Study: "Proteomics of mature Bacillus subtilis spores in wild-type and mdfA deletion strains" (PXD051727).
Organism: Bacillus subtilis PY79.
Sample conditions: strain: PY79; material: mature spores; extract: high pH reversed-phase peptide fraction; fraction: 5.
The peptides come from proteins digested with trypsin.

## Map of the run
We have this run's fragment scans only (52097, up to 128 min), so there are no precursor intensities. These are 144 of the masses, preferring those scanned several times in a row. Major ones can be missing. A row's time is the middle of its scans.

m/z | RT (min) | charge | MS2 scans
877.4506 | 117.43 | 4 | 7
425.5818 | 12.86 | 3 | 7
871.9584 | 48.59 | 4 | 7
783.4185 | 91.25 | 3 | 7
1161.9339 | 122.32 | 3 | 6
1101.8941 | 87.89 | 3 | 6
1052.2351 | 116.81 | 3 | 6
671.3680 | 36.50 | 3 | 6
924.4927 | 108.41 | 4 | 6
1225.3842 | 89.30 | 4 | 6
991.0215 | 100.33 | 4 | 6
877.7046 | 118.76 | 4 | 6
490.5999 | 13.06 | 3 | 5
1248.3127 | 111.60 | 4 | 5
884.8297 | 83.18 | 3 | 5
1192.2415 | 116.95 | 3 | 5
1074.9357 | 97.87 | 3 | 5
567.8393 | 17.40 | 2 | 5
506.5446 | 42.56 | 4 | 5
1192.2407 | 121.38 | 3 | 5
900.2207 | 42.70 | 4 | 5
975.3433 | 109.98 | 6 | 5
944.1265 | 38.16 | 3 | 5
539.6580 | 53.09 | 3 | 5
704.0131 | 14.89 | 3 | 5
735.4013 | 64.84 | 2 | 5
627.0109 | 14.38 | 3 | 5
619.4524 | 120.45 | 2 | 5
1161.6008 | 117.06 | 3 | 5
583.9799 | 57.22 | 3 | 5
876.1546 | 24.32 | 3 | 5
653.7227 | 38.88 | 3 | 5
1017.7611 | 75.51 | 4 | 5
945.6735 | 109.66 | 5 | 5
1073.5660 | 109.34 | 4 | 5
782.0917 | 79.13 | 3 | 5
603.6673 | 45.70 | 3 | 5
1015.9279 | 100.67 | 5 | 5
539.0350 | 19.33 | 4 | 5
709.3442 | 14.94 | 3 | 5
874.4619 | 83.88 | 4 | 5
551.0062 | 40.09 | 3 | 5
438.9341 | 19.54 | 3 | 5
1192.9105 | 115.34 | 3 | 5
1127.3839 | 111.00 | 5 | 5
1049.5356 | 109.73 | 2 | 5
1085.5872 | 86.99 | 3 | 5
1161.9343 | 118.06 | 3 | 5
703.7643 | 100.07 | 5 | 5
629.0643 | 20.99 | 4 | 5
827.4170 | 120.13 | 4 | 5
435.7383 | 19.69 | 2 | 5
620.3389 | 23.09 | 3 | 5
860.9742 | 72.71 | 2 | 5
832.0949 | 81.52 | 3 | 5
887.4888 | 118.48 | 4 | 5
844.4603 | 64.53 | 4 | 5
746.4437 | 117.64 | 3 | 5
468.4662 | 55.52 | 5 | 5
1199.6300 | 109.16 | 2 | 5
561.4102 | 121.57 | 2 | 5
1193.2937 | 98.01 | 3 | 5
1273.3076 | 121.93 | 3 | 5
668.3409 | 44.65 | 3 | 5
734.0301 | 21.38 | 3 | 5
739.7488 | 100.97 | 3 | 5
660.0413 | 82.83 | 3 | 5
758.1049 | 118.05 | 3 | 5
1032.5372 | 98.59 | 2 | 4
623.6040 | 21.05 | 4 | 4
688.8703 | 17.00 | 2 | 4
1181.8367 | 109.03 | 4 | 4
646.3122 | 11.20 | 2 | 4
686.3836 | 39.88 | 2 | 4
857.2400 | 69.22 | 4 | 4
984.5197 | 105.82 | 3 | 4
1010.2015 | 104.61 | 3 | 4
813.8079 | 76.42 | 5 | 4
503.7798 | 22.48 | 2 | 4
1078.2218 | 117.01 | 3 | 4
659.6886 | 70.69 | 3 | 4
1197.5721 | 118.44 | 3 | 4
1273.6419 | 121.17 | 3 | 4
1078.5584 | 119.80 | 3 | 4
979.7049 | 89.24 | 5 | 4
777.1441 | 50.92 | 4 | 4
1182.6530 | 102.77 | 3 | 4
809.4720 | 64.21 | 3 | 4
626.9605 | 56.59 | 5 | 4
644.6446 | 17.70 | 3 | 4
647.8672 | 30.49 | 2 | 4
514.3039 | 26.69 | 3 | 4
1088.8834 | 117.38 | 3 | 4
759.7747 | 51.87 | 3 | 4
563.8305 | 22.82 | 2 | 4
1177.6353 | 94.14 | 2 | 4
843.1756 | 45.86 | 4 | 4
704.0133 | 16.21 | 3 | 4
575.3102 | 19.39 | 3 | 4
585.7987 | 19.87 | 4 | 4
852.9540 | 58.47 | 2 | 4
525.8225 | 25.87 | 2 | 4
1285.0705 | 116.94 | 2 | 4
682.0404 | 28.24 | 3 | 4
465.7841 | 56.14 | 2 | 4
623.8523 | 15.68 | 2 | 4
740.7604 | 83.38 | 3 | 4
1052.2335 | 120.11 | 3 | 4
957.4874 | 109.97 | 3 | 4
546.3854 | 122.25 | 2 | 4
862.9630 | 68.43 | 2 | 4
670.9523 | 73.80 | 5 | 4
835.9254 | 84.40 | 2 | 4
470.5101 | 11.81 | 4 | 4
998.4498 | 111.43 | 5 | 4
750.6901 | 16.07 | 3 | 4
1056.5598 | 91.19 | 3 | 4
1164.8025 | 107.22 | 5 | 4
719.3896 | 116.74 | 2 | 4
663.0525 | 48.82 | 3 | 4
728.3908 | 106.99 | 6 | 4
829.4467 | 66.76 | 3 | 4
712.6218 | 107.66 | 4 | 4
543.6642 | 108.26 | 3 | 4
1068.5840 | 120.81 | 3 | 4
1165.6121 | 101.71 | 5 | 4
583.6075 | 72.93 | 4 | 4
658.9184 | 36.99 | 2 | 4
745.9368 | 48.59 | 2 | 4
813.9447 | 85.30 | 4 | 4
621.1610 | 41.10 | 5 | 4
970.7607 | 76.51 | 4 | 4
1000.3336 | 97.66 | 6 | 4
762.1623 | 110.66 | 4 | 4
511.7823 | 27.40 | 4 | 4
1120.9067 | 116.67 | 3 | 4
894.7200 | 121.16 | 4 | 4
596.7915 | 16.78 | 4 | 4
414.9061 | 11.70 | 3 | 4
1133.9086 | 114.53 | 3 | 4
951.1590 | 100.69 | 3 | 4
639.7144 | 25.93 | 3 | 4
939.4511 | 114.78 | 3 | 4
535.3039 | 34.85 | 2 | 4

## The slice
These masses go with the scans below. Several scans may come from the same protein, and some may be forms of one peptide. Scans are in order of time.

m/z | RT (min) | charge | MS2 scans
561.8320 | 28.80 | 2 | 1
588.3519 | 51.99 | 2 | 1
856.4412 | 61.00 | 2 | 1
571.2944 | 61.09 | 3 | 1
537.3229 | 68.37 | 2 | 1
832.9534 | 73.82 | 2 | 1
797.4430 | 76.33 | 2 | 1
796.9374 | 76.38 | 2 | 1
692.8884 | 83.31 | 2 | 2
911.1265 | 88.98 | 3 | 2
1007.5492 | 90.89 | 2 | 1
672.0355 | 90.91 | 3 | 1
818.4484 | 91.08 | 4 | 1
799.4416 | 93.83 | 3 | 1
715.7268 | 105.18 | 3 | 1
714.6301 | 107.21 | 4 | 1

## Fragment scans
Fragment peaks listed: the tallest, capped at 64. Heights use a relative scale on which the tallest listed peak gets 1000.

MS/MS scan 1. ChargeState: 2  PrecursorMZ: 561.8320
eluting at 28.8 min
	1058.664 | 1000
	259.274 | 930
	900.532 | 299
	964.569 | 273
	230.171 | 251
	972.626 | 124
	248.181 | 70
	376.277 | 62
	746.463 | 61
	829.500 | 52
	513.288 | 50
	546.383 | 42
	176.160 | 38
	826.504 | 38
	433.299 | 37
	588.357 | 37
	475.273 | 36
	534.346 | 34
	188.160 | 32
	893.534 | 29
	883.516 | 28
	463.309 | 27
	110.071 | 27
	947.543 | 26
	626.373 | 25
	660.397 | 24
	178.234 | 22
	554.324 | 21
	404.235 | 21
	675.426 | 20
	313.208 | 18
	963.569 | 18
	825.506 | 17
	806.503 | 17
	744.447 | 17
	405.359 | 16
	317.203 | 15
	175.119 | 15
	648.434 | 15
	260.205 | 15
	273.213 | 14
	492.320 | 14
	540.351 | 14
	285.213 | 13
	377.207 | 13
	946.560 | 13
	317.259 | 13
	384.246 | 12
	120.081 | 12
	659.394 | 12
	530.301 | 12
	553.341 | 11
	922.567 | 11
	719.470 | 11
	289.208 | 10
Annotation: none made
ID: unidentified

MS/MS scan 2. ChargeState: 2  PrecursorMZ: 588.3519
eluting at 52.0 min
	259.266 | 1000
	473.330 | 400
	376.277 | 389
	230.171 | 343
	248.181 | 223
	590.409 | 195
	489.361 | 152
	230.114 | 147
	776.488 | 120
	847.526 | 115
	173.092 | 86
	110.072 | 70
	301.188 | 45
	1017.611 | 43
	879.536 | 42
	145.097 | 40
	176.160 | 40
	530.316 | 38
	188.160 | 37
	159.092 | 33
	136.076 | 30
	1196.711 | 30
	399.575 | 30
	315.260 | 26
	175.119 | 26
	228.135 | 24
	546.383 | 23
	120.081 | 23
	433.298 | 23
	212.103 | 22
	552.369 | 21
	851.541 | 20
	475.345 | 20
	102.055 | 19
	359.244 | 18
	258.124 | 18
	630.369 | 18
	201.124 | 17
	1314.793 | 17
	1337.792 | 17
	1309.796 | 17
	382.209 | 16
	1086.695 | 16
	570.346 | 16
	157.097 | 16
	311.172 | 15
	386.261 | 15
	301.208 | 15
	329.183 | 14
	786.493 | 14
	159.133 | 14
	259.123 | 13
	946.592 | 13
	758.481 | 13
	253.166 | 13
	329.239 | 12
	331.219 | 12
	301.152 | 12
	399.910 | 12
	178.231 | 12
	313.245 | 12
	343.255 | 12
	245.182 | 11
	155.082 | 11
Annotation:
- 376.277: y1
- 230.171: cleaved tag
- 590.409: y3
- 489.361: y2
- 230.114: b3
- 776.488: y4
- 847.526: y5
- 173.092: b2
- 301.188: a4
- 145.097: a2
- 159.092: imm(W)
- 228.135: int. AGV
- 212.103: b3-H2O
- 382.209: b5-H2O
- 311.172: b4-H2O
- 329.183: b4
- 946.592: y6
- 758.481: y4-H2O
- 155.082: b2-H2O
ID: TAGVAWTIK[TMT6plex]
Posterior probability: 99%
Other candidates: n/a
Protein: Pyrophosphatase PpaX (ppaX, Q9JMQ2)

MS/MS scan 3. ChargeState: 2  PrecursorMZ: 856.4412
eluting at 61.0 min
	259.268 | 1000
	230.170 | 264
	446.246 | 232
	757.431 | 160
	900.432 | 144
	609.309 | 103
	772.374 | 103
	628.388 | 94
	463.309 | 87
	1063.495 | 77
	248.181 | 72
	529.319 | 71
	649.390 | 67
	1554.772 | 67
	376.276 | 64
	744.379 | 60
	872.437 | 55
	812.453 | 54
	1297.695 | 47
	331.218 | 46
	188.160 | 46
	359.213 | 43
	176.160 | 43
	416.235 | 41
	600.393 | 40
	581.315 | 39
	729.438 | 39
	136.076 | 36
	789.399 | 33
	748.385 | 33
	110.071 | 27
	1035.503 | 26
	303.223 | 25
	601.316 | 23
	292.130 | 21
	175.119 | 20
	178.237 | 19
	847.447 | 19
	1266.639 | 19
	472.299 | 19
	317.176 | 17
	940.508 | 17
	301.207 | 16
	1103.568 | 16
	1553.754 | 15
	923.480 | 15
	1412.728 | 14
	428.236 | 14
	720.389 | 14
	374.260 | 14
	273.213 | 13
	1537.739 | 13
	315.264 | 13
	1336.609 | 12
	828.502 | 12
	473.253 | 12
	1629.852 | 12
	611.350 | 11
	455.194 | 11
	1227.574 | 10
Annotation:
- 230.170: cleaved tag
- 446.246: b2
- 900.432: b5
- 609.309: b3
- 772.374: b4
- 463.309: y2
- 1063.495: b6
- 649.390: y3
- 376.276: y1
- 744.379: a4
- 872.437: a5
- 812.453: y4
- 331.218: b1
- 581.315: a3
- 136.076: imm(Y)
- 1035.503: a6
- 303.223: a1
- 1266.639: y7
- 940.508: y5
- 1103.568: y6
- 923.480: y5-NH3
- 428.236: b2-H2O
- 1336.609: b8
- 455.194: int. YYQ
ID: [TMT6plex]-TDYYQYWSK[TMT6plex]
Posterior probability: 99%
Other candidates: n/a
Protein: Putative RNA methyltransferase YpsC (ypsC, P50840)

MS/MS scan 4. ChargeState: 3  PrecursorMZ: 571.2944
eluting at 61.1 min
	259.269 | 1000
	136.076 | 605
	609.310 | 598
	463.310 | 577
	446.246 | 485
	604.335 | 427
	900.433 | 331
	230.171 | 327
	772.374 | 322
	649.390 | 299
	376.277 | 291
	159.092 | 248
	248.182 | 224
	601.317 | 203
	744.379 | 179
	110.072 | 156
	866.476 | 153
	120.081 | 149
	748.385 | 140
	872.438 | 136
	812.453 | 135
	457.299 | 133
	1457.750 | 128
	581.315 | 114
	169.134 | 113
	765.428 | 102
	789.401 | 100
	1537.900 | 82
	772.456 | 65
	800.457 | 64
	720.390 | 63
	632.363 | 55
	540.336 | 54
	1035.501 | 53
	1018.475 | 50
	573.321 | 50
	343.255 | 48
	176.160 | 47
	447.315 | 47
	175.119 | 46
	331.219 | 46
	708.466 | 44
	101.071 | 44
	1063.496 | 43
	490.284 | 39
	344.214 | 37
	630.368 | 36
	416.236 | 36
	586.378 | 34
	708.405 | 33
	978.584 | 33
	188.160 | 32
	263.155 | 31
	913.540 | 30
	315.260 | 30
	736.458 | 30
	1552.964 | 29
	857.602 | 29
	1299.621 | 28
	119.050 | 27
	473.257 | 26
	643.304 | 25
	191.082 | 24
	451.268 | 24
Same neutral mass as scan 3, at another charge and at about the same time. Recurring here: scan 3's b3, b4, b5, b6, y1, y2, y3 and y4.
Annotation:
- 136.076: imm(Y)
- 609.310: b3
- 463.310: y2
- 446.246: b2
- 900.433: b5
- 230.171: cleaved tag
- 772.374: b4
- 649.390: y3
- 376.277: y1
- 159.092: imm(W)
- 744.379: a4
- 872.438: a5
- 812.453: y4
- 581.315: a3
- 632.363: y3-NH3
- 1035.501: a6
- 331.219: b1
- 101.071: imm(Q)
- 1063.496: b6
ID: [TMT6plex]-TDYYQYWSK[TMT6plex]
Posterior probability: 99%
Other candidates: n/a
Protein: Putative RNA methyltransferase YpsC (ypsC, P50840)

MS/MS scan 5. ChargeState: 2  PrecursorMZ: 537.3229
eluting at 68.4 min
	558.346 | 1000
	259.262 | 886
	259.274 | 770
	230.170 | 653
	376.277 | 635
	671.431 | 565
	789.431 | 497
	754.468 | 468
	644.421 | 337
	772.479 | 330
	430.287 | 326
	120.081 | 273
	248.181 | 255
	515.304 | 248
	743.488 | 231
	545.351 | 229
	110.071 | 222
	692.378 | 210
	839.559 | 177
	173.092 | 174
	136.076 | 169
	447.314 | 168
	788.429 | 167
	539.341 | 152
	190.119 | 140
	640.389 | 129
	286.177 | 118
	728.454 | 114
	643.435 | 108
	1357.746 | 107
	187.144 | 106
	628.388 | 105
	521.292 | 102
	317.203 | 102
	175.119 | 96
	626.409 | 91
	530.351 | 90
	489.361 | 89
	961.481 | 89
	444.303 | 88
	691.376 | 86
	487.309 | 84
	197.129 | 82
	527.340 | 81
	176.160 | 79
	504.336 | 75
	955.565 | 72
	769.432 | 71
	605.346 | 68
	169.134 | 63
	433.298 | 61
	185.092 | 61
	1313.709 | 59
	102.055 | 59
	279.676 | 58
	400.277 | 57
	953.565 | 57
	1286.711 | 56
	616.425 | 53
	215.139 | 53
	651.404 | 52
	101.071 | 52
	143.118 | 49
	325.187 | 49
Annotation: none made
ID: none found

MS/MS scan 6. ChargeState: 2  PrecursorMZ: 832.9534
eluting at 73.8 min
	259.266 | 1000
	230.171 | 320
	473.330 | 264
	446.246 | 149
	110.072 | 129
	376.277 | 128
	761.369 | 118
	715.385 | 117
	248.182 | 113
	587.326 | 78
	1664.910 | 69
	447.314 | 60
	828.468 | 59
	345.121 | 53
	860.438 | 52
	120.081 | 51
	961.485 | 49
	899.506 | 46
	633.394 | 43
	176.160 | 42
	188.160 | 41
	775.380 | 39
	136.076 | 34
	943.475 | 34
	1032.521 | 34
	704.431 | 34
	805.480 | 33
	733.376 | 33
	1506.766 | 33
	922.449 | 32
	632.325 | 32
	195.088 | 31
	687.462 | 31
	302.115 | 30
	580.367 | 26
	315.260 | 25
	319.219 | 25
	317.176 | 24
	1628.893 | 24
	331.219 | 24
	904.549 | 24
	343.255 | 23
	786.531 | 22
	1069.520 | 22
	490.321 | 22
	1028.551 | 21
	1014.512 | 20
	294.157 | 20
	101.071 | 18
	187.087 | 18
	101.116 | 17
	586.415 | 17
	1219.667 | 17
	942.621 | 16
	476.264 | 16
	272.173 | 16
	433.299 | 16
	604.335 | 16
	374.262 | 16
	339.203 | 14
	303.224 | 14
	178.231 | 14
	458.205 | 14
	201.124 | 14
Annotation:
- 230.171: cleaved tag
- 446.246: b2
- 376.277: y1
- 761.369: b4
- 1664.910: p
- 447.314: y2
- 860.438: b5
- 961.485: b6
- 633.394: y3
- 943.475: b6-H2O
- 1032.521: b7
- 704.431: y4
- 805.480: y5
- 733.376: a4
- 632.325: b3
- 331.219: b1
- 904.549: y6
- 1014.512: b7-H2O
- 1219.667: y8
- 604.335: a3
- 303.224: a1
ID: [TMT6plex]-TDWEVTAWAK[TMT6plex]
Posterior probability: 99%
Other candidates: n/a
Protein: Imidazole glycerol phosphate synthase subunit HisF (hisF, O34727)

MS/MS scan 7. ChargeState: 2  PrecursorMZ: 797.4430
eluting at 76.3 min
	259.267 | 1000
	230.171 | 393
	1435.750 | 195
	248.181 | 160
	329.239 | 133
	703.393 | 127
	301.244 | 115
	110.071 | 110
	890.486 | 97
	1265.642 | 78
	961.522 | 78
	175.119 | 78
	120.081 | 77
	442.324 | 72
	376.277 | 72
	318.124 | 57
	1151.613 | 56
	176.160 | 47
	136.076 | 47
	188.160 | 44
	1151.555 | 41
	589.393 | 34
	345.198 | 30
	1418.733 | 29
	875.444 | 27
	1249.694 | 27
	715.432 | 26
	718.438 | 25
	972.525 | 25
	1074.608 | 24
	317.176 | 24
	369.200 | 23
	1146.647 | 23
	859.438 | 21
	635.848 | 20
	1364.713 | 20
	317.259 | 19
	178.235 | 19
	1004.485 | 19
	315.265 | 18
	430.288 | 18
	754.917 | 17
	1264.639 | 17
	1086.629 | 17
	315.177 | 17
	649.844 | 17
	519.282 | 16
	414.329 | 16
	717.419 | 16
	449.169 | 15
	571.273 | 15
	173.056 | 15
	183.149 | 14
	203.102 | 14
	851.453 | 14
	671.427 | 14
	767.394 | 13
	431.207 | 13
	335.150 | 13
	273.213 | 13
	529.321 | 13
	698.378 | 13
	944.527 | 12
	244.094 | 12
Annotation:
- 230.171: cleaved tag
- 329.239: b1
- 703.393: y6
- 301.244: a1
- 890.486: b6
- 1265.642: y11 M+1
- 961.522: b7
- 175.119: y1
- 120.081: imm(F)
- 442.324: b2
- 318.124: y2-NH3
- 1151.555: y10
- 589.393: b3
- 875.444: y8
- 718.438: b4
- 1074.608: b8
- 1004.485: y9
- 1264.639: y11
- 414.329: a2
- 449.169: int. FEGD
- 431.207: y3-NH3
- 335.150: y2
- 244.094: int. GDA
ID: [TMT6plex]-VIFEGDALAIC[Carbamidomethyl]R via the M+1 peak
Posterior probability: 99%
Other candidates: n/a
Protein: Putative RNA methyltransferase YpsC (ypsC, P50840)

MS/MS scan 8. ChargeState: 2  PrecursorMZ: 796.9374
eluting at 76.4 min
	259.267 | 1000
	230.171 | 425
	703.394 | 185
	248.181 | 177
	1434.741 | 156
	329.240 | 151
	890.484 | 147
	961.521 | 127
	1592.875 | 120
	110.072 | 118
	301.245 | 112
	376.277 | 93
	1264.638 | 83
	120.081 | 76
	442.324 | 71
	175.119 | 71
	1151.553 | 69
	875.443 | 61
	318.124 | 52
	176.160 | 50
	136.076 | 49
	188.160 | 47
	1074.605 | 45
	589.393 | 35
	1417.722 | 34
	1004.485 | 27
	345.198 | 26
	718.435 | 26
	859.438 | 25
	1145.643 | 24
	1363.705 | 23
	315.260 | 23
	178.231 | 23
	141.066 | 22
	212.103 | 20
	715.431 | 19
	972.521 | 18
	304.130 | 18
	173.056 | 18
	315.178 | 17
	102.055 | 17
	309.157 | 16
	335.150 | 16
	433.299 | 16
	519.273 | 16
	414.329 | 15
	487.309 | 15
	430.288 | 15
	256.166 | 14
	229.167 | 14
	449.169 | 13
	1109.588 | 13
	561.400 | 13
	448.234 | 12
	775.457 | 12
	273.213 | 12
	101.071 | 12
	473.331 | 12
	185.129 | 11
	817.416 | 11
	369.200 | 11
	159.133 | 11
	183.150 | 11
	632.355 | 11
Annotation:
- 230.171: cleaved tag
- 703.394: y6
- 329.240: b1
- 890.484: b6
- 961.521: b7
- 1592.875: p
- 301.245: a1
- 1264.638: y11
- 120.081: imm(F)
- 442.324: b2
- 175.119: y1
- 1151.553: y10
- 875.443: y8
- 318.124: y2-NH3
- 1074.605: b8
- 589.393: b3
- 1004.485: y9
- 718.435: b4
- 1145.643: b9
- 102.055: imm(E)
- 335.150: y2
- 519.273: y4
- 414.329: a2
- 256.166: int. ALA
- 449.169: int. FEGD
- 561.400: a3
- 448.234: y3
- 775.457: b5
- 632.355: y5
ID: [TMT6plex]-VIFEGDALAIC[Carbamidomethyl]R
Posterior probability: 99%
Other candidates: n/a
Protein: Putative RNA methyltransferase YpsC (ypsC, P50840)

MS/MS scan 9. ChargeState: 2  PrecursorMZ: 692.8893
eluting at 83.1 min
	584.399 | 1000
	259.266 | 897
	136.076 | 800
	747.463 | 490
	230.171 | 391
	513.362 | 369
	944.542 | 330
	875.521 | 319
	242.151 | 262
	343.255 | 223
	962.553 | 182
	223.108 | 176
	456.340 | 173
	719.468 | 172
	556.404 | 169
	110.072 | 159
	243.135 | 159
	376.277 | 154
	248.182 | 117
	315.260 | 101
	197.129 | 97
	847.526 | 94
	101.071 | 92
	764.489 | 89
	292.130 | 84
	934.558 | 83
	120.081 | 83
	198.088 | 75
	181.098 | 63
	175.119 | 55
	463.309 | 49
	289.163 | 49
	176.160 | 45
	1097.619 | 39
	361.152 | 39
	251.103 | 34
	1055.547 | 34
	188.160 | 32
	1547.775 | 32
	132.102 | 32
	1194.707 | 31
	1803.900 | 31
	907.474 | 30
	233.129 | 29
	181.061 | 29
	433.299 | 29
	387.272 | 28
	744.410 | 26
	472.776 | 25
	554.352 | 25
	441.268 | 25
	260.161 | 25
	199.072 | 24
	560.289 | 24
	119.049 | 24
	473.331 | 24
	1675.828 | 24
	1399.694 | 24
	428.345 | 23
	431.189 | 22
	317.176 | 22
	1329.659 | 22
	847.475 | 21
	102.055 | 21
Annotation:
- 584.399: b4
- 136.076: imm(Y)
- 747.463: b5
- 230.171: cleaved tag
- 513.362: b3
- 944.542: b7-H2O
- 875.521: b6
- 242.151: y2-H2O
- 343.255: b1
- 962.553: b7
- 223.108: int. SY-CO
- 456.340: b2
- 719.468: a5
- 556.404: a4
- 243.135: y2-NH3
- 315.260: a1
- 847.526: a6
- 101.071: imm(Q)
- 292.130: int. YQ
- 934.558: a7
- 251.103: int. SY
- 132.102: y1
- 260.161: y2
- 428.345: a2
ID: [TMT6plex]-LLGAYQSYQL
Posterior probability: 99%
Other candidates: n/a
Protein: Prephenate dehydratase (pheA, P21203)

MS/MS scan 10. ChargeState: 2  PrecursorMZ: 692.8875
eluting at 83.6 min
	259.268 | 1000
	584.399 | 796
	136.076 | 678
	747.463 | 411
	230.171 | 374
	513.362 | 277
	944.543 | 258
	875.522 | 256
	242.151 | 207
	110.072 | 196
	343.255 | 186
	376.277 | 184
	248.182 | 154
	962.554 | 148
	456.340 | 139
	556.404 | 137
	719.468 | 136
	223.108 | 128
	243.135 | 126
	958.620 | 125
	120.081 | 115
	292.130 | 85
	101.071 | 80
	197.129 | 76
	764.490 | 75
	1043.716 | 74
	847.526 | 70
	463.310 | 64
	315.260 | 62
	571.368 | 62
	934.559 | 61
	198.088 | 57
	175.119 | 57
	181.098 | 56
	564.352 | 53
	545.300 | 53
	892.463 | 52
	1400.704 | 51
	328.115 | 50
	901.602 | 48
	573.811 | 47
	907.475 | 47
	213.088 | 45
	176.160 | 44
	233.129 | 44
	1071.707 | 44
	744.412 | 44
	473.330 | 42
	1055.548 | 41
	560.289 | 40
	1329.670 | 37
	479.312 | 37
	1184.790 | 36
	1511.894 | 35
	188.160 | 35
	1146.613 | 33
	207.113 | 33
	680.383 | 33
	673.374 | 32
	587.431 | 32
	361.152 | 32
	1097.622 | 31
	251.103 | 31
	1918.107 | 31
Same precursor as scan 9. The peaks in common include that scan's b1, b2, b3, b4, b5, b6 and b7.
Annotation:
- 584.399: b4
- 136.076: imm(Y)
- 747.463: b5
- 230.171: cleaved tag
- 513.362: b3
- 944.543: b7-H2O
- 875.522: b6
- 242.151: y2-H2O
- 343.255: b1
- 962.554: b7
- 456.340: b2
- 556.404: a4
- 719.468: a5
- 223.108: int. SY-CO
- 243.135: y2-NH3
- 292.130: int. YQ
- 101.071: imm(Q)
- 847.526: a6
- 315.260: a1
- 934.559: a7
- 251.103: int. SY
ID: [TMT6plex]-LLGAYQSYQL
Posterior probability: 99%
Other candidates: n/a
Protein: Prephenate dehydratase (pheA, P21203)

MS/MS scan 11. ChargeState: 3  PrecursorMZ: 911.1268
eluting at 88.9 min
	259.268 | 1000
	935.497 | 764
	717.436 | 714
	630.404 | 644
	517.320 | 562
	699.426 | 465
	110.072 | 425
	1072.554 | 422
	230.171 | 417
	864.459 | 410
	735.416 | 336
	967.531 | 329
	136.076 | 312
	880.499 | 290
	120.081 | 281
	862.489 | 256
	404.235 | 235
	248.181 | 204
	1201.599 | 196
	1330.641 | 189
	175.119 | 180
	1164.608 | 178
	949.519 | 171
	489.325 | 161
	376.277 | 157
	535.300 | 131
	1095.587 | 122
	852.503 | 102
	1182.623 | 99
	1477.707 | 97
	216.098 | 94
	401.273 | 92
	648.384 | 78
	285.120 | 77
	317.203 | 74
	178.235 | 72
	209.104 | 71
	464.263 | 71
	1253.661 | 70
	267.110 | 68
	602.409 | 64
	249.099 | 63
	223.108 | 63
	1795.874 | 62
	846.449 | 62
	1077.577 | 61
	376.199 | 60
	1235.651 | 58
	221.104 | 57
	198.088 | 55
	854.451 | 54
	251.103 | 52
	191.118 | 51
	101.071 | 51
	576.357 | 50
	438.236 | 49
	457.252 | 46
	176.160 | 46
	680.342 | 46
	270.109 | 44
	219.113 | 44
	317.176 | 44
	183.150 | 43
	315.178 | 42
Annotation:
- 935.497: y9
- 717.436: b5
- 630.404: b4
- 517.320: b3
- 699.426: b5-H2O
- 110.072: imm(H)
- 1072.554: y10
- 230.171: cleaved tag
- 864.459: y8
- 735.416: y7
- 967.531: b7
- 136.076: imm(Y)
- 880.499: b6
- 120.081: imm(F)
- 862.489: b6-H2O
- 404.235: b2
- 1201.599: y11
- 1330.641: y12
- 175.119: y1
- 1164.608: b9-H2O
- 949.519: b7-H2O
- 489.325: a3
- 535.300: y5
- 1095.587: b8
- 852.503: a6
- 1182.623: b9
- 1477.707: y13
- 216.098: int. SQ
- 648.384: y6
- 317.203: b1
- 209.104: int. HA
- 464.263: y4
- 1253.661: b10
- 267.110: int. EH
- 602.409: a4
- 249.099: int. EH-H2O
- 223.108: int. SY-CO
- 1795.874: b14
- 846.449: y8-H2O
- 1077.577: b8-H2O
- 376.199: y3-NH3
- 1235.651: b10-H2O
- 198.088: int. SQ-H2O
- 251.103: int. SY
- 191.118: int. AF-CO
- 101.071: imm(Q)
- 219.113: int. AF
ID: [TMT6plex]-SSIISYSQSAFEEHAESIAAFAR via the M+1 peak
Posterior probability: 99%
Other candidates: n/a
Protein: Histidinol dehydrogenase (hisD, O34651)

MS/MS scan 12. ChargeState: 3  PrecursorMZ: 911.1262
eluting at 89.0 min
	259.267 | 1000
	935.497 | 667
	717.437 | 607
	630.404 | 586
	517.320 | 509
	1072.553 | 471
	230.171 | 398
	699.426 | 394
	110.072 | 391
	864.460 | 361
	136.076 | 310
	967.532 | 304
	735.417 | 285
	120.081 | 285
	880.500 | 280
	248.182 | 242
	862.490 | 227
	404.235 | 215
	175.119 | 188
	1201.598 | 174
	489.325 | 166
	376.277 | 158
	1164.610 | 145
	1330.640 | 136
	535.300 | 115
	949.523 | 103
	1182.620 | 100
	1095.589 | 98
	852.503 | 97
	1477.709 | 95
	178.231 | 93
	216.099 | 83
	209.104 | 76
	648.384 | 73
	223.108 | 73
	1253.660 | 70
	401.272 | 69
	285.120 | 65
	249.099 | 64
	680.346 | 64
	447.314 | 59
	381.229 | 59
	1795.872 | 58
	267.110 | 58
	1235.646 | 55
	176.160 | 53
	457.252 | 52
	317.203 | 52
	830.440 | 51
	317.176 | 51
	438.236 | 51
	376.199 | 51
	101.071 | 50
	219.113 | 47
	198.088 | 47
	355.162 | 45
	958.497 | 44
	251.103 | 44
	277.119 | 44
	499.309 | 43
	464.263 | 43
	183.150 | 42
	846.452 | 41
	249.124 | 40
Annotation:
- 935.497: y9
- 717.437: b5
- 630.404: b4
- 517.320: b3
- 1072.553: y10
- 230.171: cleaved tag
- 699.426: b5-H2O
- 110.072: imm(H)
- 864.460: y8
- 136.076: imm(Y)
- 967.532: b7
- 735.417: y7
- 120.081: imm(F)
- 880.500: b6
- 862.490: b6-H2O
- 404.235: b2
- 175.119: y1
- 1201.598: y11
- 489.325: a3
- 1164.610: b9-H2O
- 1330.640: y12
- 535.300: y5
- 949.523: b7-H2O
- 1182.620: b9
- 1095.589: b8
- 852.503: a6
- 1477.709: y13
- 216.099: int. SQ
- 209.104: int. HA
- 648.384: y6
- 223.108: int. SY-CO
- 1253.660: b10
- 249.099: int. EH-H2O
- 1795.872: b14
- 267.110: int. EH
- 1235.646: b10-H2O
- 317.203: b1
- 376.199: y3-NH3
- 101.071: imm(Q)
- 219.113: int. AF
- 198.088: int. SQ-H2O
- 251.103: int. SY
- 277.119: int. FE
- 499.309: b3-H2O
- 464.263: y4
- 846.452: y8-H2O
- 249.124: int. FE-CO
ID: [TMT6plex]-SSIISYSQSAFEEHAESIAAFAR via the M+1 peak
Posterior probability: 99%
Other candidates: n/a
Protein: Histidinol dehydrogenase (hisD, O34651)

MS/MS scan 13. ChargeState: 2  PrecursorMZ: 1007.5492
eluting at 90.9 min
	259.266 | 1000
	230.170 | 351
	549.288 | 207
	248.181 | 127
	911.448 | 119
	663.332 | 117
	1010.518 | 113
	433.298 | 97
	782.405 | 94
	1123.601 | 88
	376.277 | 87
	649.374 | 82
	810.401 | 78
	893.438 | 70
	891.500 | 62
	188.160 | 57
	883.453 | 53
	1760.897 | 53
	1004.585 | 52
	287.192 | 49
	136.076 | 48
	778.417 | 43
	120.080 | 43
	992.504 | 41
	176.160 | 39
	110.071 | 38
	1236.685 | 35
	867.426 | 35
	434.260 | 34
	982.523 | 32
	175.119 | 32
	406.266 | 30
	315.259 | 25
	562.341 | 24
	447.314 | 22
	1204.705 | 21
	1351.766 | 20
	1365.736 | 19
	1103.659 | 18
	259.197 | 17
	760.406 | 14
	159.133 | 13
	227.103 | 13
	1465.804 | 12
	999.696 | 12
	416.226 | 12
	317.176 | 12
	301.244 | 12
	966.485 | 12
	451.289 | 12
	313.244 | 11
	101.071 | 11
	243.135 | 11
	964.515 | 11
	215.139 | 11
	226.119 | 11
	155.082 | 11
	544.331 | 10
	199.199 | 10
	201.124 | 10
Annotation:
- 230.170: cleaved tag
- 549.288: b3
- 911.448: b6
- 663.332: b4
- 1010.518: b7
- 433.298: y2
- 782.405: y12-NH3 2+
- 1123.601: b8
- 376.277: y1
- 649.374: y4
- 810.401: b5
- 893.438: b6-H2O
- 891.500: y6
- 883.453: a6
- 1004.585: y7
- 287.192: b1
- 778.417: y5
- 120.080: imm(F)
- 992.504: b7-H2O
- 1236.685: b9
- 434.260: b2
- 982.523: a7
- 406.266: a2
- 562.341: y3
- 1204.705: y9
- 1351.766: y10
- 1365.736: b10
- 1103.659: y8
- 259.197: a1
- 760.406: y5-H2O
- 1465.804: y11
- 243.135: int. LE
- 215.139: int. LE-CO
- 544.331: y3-H2O
- 201.124: int. TV
ID: [TMT6plex]-GFDNFTVLLESEGK[TMT6plex]
Posterior probability: 99%
Other candidates: n/a
Protein: RNA-binding protein Hfq (hfq, O31796)

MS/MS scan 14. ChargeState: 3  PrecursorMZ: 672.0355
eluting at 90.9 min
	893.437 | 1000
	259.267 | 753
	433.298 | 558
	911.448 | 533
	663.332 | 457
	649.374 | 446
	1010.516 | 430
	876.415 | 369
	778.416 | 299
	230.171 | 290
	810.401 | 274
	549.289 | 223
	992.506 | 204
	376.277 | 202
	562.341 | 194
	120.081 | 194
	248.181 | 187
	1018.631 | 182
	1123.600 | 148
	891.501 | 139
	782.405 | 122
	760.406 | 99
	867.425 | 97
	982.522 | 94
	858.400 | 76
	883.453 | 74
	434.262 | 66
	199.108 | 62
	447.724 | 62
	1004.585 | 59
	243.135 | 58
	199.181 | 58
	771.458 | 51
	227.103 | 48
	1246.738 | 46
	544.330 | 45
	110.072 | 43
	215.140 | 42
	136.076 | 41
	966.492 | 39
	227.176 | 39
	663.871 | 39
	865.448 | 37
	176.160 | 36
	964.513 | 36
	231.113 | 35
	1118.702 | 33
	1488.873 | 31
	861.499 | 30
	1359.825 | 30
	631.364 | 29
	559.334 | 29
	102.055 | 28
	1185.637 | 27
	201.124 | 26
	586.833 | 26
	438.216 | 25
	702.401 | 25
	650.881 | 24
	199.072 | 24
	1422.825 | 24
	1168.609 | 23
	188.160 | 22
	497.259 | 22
Same neutral mass as scan 13, at another charge and at about the same time. The peaks in common include that scan's b8, y1, y2, y3, y4, y5, y6 and y7.
Annotation:
- 893.437: b6-H2O
- 433.298: y2
- 911.448: b6
- 663.332: b4
- 649.374: y4
- 1010.516: b7
- 778.416: y5
- 230.171: cleaved tag
- 810.401: b5
- 549.289: b3
- 992.506: b7-H2O
- 376.277: y1
- 562.341: y3
- 120.081: imm(F)
- 1123.600: b8
- 891.501: y6
- 782.405: y12-NH3 2+
- 760.406: y5-H2O
- 982.522: a7
- 883.453: a6
- 434.262: b2
- 1004.585: y7
- 243.135: int. LE
- 199.181: int. LL-CO
- 544.330: y3-H2O
- 215.140: int. LE-CO
- 227.176: int. LL
- 631.364: y4-H2O
- 102.055: imm(E)
- 201.124: int. TV
ID: [TMT6plex]-GFDNFTVLLESEGK[TMT6plex]
Posterior probability: 99%
Other candidates: n/a
Protein: RNA-binding protein Hfq (hfq, O31796)

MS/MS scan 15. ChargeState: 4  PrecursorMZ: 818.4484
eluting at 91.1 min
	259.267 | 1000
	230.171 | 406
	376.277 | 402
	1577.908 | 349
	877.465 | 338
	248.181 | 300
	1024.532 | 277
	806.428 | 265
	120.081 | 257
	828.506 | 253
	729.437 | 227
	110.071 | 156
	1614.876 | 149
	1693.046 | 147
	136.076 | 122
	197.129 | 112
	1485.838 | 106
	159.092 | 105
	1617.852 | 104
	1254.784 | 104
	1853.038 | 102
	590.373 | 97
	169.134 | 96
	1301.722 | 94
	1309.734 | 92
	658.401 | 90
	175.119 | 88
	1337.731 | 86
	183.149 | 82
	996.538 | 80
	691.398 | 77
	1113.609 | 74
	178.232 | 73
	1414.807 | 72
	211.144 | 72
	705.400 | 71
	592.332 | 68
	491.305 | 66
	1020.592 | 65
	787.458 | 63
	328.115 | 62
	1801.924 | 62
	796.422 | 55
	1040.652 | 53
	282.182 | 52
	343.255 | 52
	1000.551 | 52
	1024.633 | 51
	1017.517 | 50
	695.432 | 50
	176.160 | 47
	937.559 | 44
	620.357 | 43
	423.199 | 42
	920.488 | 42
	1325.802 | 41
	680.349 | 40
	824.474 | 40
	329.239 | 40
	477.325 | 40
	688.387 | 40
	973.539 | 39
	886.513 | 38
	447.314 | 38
Annotation:
- 230.171: cleaved tag
- 376.277: y1
- 1024.532: y18 2+
- 120.081: imm(F)
- 828.506: b6
- 729.437: b5
- 110.071: imm(H)
- 658.401: b4
- 1020.592: y7-CH4SO
- 343.255: b1
- 1024.633: b8
- 695.432: y4
- 937.559: y6
- 824.474: y5
- 477.325: y2
ID: [TMT6plex]-LVSEAVPVPVIASGGAGNAQHM[Oxidation]LEAFTK[TMT6plex] via the M+3 peak
Posterior probability: 70%
Other candidates: [TMT6plex]-LVSEAVPVPVIASGGAGN[Deamidated]AQHM[Oxidation]LEAFTK[TMT6plex] via the M+2 peak, 15%; [TMT6plex]-LVSEAVPVPVIASGGAGNAQ[Deamidated]HM[Oxidation]LEAFTK[TMT6plex] via the M+2 peak, 5%
Protein: Imidazole glycerol phosphate synthase subunit HisF (hisF, O34727)

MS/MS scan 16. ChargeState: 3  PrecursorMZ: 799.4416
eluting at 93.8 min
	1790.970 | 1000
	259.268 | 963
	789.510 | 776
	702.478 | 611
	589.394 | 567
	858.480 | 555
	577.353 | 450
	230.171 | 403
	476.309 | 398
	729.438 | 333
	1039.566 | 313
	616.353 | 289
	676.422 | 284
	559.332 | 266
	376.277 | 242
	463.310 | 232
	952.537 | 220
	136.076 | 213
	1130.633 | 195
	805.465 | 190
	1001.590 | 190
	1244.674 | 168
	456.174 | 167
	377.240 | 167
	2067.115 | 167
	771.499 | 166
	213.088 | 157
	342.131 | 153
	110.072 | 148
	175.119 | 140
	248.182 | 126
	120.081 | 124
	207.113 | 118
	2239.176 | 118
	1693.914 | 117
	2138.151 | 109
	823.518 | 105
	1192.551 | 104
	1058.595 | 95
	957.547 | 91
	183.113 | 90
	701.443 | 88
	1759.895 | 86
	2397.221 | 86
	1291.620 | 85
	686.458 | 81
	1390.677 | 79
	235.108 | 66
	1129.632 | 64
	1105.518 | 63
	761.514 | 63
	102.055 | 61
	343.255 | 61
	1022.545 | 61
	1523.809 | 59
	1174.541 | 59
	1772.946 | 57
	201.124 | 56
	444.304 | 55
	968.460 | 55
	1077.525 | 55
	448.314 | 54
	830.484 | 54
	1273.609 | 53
Annotation:
- 789.510: b5
- 702.478: b4
- 589.394: b3
- 577.353: y3
- 230.171: cleaved tag
- 476.309: b2
- 1039.566: y7
- 676.422: y4
- 376.277: y1
- 463.310: y2
- 952.537: y6
- 1130.633: b8
- 805.465: y5
- 1001.590: b7
- 1244.674: b9
- 456.174: int. PDEN
- 377.240: b1
- 771.499: b5-H2O
- 213.088: int. PD
- 342.131: int. PDE
- 120.081: imm(F)
- 207.113: int. SF-CO
- 183.113: int. LS-H2O
- 235.108: int. SF
- 761.514: a5
- 102.055: imm(E)
- 1022.545: y7-NH3
- 201.124: int. LS
- 448.314: a2
ID: [TMT6plex]-FVILSPDENISFEVNSK[TMT6plex]
Posterior probability: 99%
Other candidates: n/a
Protein: Prephenate dehydratase (pheA, P21203)

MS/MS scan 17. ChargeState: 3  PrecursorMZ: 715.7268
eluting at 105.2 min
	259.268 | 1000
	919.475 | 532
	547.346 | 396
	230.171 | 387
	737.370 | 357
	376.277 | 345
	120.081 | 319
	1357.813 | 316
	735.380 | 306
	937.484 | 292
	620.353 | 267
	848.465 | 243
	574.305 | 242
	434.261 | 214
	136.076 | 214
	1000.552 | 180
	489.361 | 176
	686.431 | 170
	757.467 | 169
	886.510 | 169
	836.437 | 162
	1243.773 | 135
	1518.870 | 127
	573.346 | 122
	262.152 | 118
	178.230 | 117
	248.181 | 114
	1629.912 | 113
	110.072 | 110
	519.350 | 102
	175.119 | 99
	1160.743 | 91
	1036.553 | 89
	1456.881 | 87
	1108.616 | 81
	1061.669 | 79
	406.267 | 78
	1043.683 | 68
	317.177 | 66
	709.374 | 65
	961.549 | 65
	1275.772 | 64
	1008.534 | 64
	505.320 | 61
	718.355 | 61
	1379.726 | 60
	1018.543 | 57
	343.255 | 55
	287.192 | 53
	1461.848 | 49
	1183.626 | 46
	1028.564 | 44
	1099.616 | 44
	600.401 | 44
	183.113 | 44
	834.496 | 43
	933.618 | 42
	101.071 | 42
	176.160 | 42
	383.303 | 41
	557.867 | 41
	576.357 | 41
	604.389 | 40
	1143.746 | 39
Annotation:
- 919.475: b6-H2O
- 230.171: cleaved tag
- 737.370: b4
- 120.081: imm(F)
- 735.380: y6
- 937.484: b6
- 620.353: y5
- 848.465: y7
- 574.305: b3
- 136.076: imm(Y)
- 836.437: b5
- 175.119: y1
- 1036.553: b7
- 1108.616: y9
- 709.374: a4
- 961.549: y8
- 718.355: y6-NH3
- 1018.543: b7-H2O
- 1183.626: b8
- 101.071: imm(Q)
ID: [TMT6plex]-ENTYVTVFLLN[Deamidated]GFQLR via the M+1 peak
Posterior probability: 90%
Other candidates: n/a
Protein: RNA-binding protein Hfq (hfq, O31796)

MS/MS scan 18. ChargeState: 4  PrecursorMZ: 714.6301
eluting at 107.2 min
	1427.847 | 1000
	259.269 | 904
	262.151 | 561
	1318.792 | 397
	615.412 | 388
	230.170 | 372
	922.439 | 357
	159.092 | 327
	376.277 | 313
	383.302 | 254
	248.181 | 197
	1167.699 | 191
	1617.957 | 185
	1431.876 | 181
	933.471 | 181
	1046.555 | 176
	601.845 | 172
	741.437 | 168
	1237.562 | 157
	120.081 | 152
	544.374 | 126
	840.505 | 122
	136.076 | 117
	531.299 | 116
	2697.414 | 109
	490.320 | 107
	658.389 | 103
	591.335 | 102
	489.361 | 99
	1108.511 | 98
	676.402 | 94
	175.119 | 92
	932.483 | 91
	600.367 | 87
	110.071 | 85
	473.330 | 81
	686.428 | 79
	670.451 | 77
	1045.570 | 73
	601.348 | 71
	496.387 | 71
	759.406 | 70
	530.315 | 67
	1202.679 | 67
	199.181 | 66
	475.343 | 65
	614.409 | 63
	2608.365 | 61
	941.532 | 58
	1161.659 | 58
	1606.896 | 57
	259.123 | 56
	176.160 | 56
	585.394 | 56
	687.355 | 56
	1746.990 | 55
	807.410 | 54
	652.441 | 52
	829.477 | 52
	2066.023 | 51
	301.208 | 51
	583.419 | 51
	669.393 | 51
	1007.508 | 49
Annotation:
- 1318.792: y7
- 230.170: cleaved tag
- 922.439: b6
- 159.092: imm(W)
- 376.277: y1
- 1617.957: y9
- 1431.876: y8
- 1237.562: b8
- 120.081: imm(F)
- 490.320: y2
- 658.389: y3-H2O
- 591.335: b3
- 1108.511: b7
- 676.402: y3
- 530.315: int. GK[TMT6plex]D
- 1746.990: y10
- 807.410: b5
- 2066.023: b13
ID: [TMT6plex]-DFVSEDWEWIGK[TMT6plex]DLWNK[TMT6plex] via the M+1 peak
Posterior probability: 99%
Other candidates: n/a
Protein: Putative RNA methyltransferase YpsC (ypsC, P50840)

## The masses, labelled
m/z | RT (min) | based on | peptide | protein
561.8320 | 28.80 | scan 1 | unknown | -
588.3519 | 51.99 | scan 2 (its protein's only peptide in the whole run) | TAGVAWTIK[TMT6plex] | ppaX (rests on one peptide)
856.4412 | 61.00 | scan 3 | [TMT6plex]-TDYYQYWSK[TMT6plex] | ypsC
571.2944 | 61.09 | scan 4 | [TMT6plex]-TDYYQYWSK[TMT6plex] | ypsC
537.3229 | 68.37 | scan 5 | unknown | -
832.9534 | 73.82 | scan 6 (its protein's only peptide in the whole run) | [TMT6plex]-TDWEVTAWAK[TMT6plex] | hisF (rests on one peptide)
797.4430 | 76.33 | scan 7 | [TMT6plex]-VIFEGDALAIC[Carbamidomethyl]R via the M+1 peak | ypsC
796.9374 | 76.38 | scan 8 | [TMT6plex]-VIFEGDALAIC[Carbamidomethyl]R | ypsC
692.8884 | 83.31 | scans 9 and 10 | [TMT6plex]-LLGAYQSYQL | pheA
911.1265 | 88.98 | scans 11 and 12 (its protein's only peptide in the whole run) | [TMT6plex]-SSIISYSQSAFEEHAESIAAFAR via the M+1 peak | hisD (rests on one peptide)
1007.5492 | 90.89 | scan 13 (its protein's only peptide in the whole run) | [TMT6plex]-GFDNFTVLLESEGK[TMT6plex] | hfq (rests on one peptide)
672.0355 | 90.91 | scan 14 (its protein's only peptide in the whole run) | [TMT6plex]-GFDNFTVLLESEGK[TMT6plex] | hfq (rests on one peptide)
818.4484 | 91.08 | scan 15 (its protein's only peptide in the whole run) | [TMT6plex]-LVSEAVPVPVIASGGAGNAQHM[Oxidation]LEAFTK[TMT6plex] via the M+3 peak (uncertain) | hisF (rests on one peptide)
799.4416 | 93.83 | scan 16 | [TMT6plex]-FVILSPDENISFEVNSK[TMT6plex] | pheA
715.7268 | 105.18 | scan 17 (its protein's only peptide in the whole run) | [TMT6plex]-ENTYVTVFLLN[Deamidated]GFQLR via the M+1 peak | hfq (rests on one peptide)
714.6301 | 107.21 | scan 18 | [TMT6plex]-DFVSEDWEWIGK[TMT6plex]DLWNK[TMT6plex] via the M+1 peak | ypsC

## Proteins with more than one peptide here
- Scans 3, 4, 7, 8 and 18: 3 peptides of Putative RNA methyltransferase YpsC (ypsC, P50840). These scans cover residues 36-47, 223-239 and 366-374 of its 385 residues.
- Scans 6 and 15: 2 peptides of Imidazole glycerol phosphate synthase subunit HisF (hisF, O34727). These scans cover residues 151-160 and 191-218 of its 252 residues.
- Scans 9, 10 and 16: 2 peptides of Prephenate dehydratase (pheA, P21203). These scans cover residues 178-194 and 276-285 of its 285 residues.
- Scans 13, 14 and 17: 2 peptides of RNA-binding protein Hfq (hfq, O31796). These scans cover residues 17-32 and 37-50 of its 73 residues.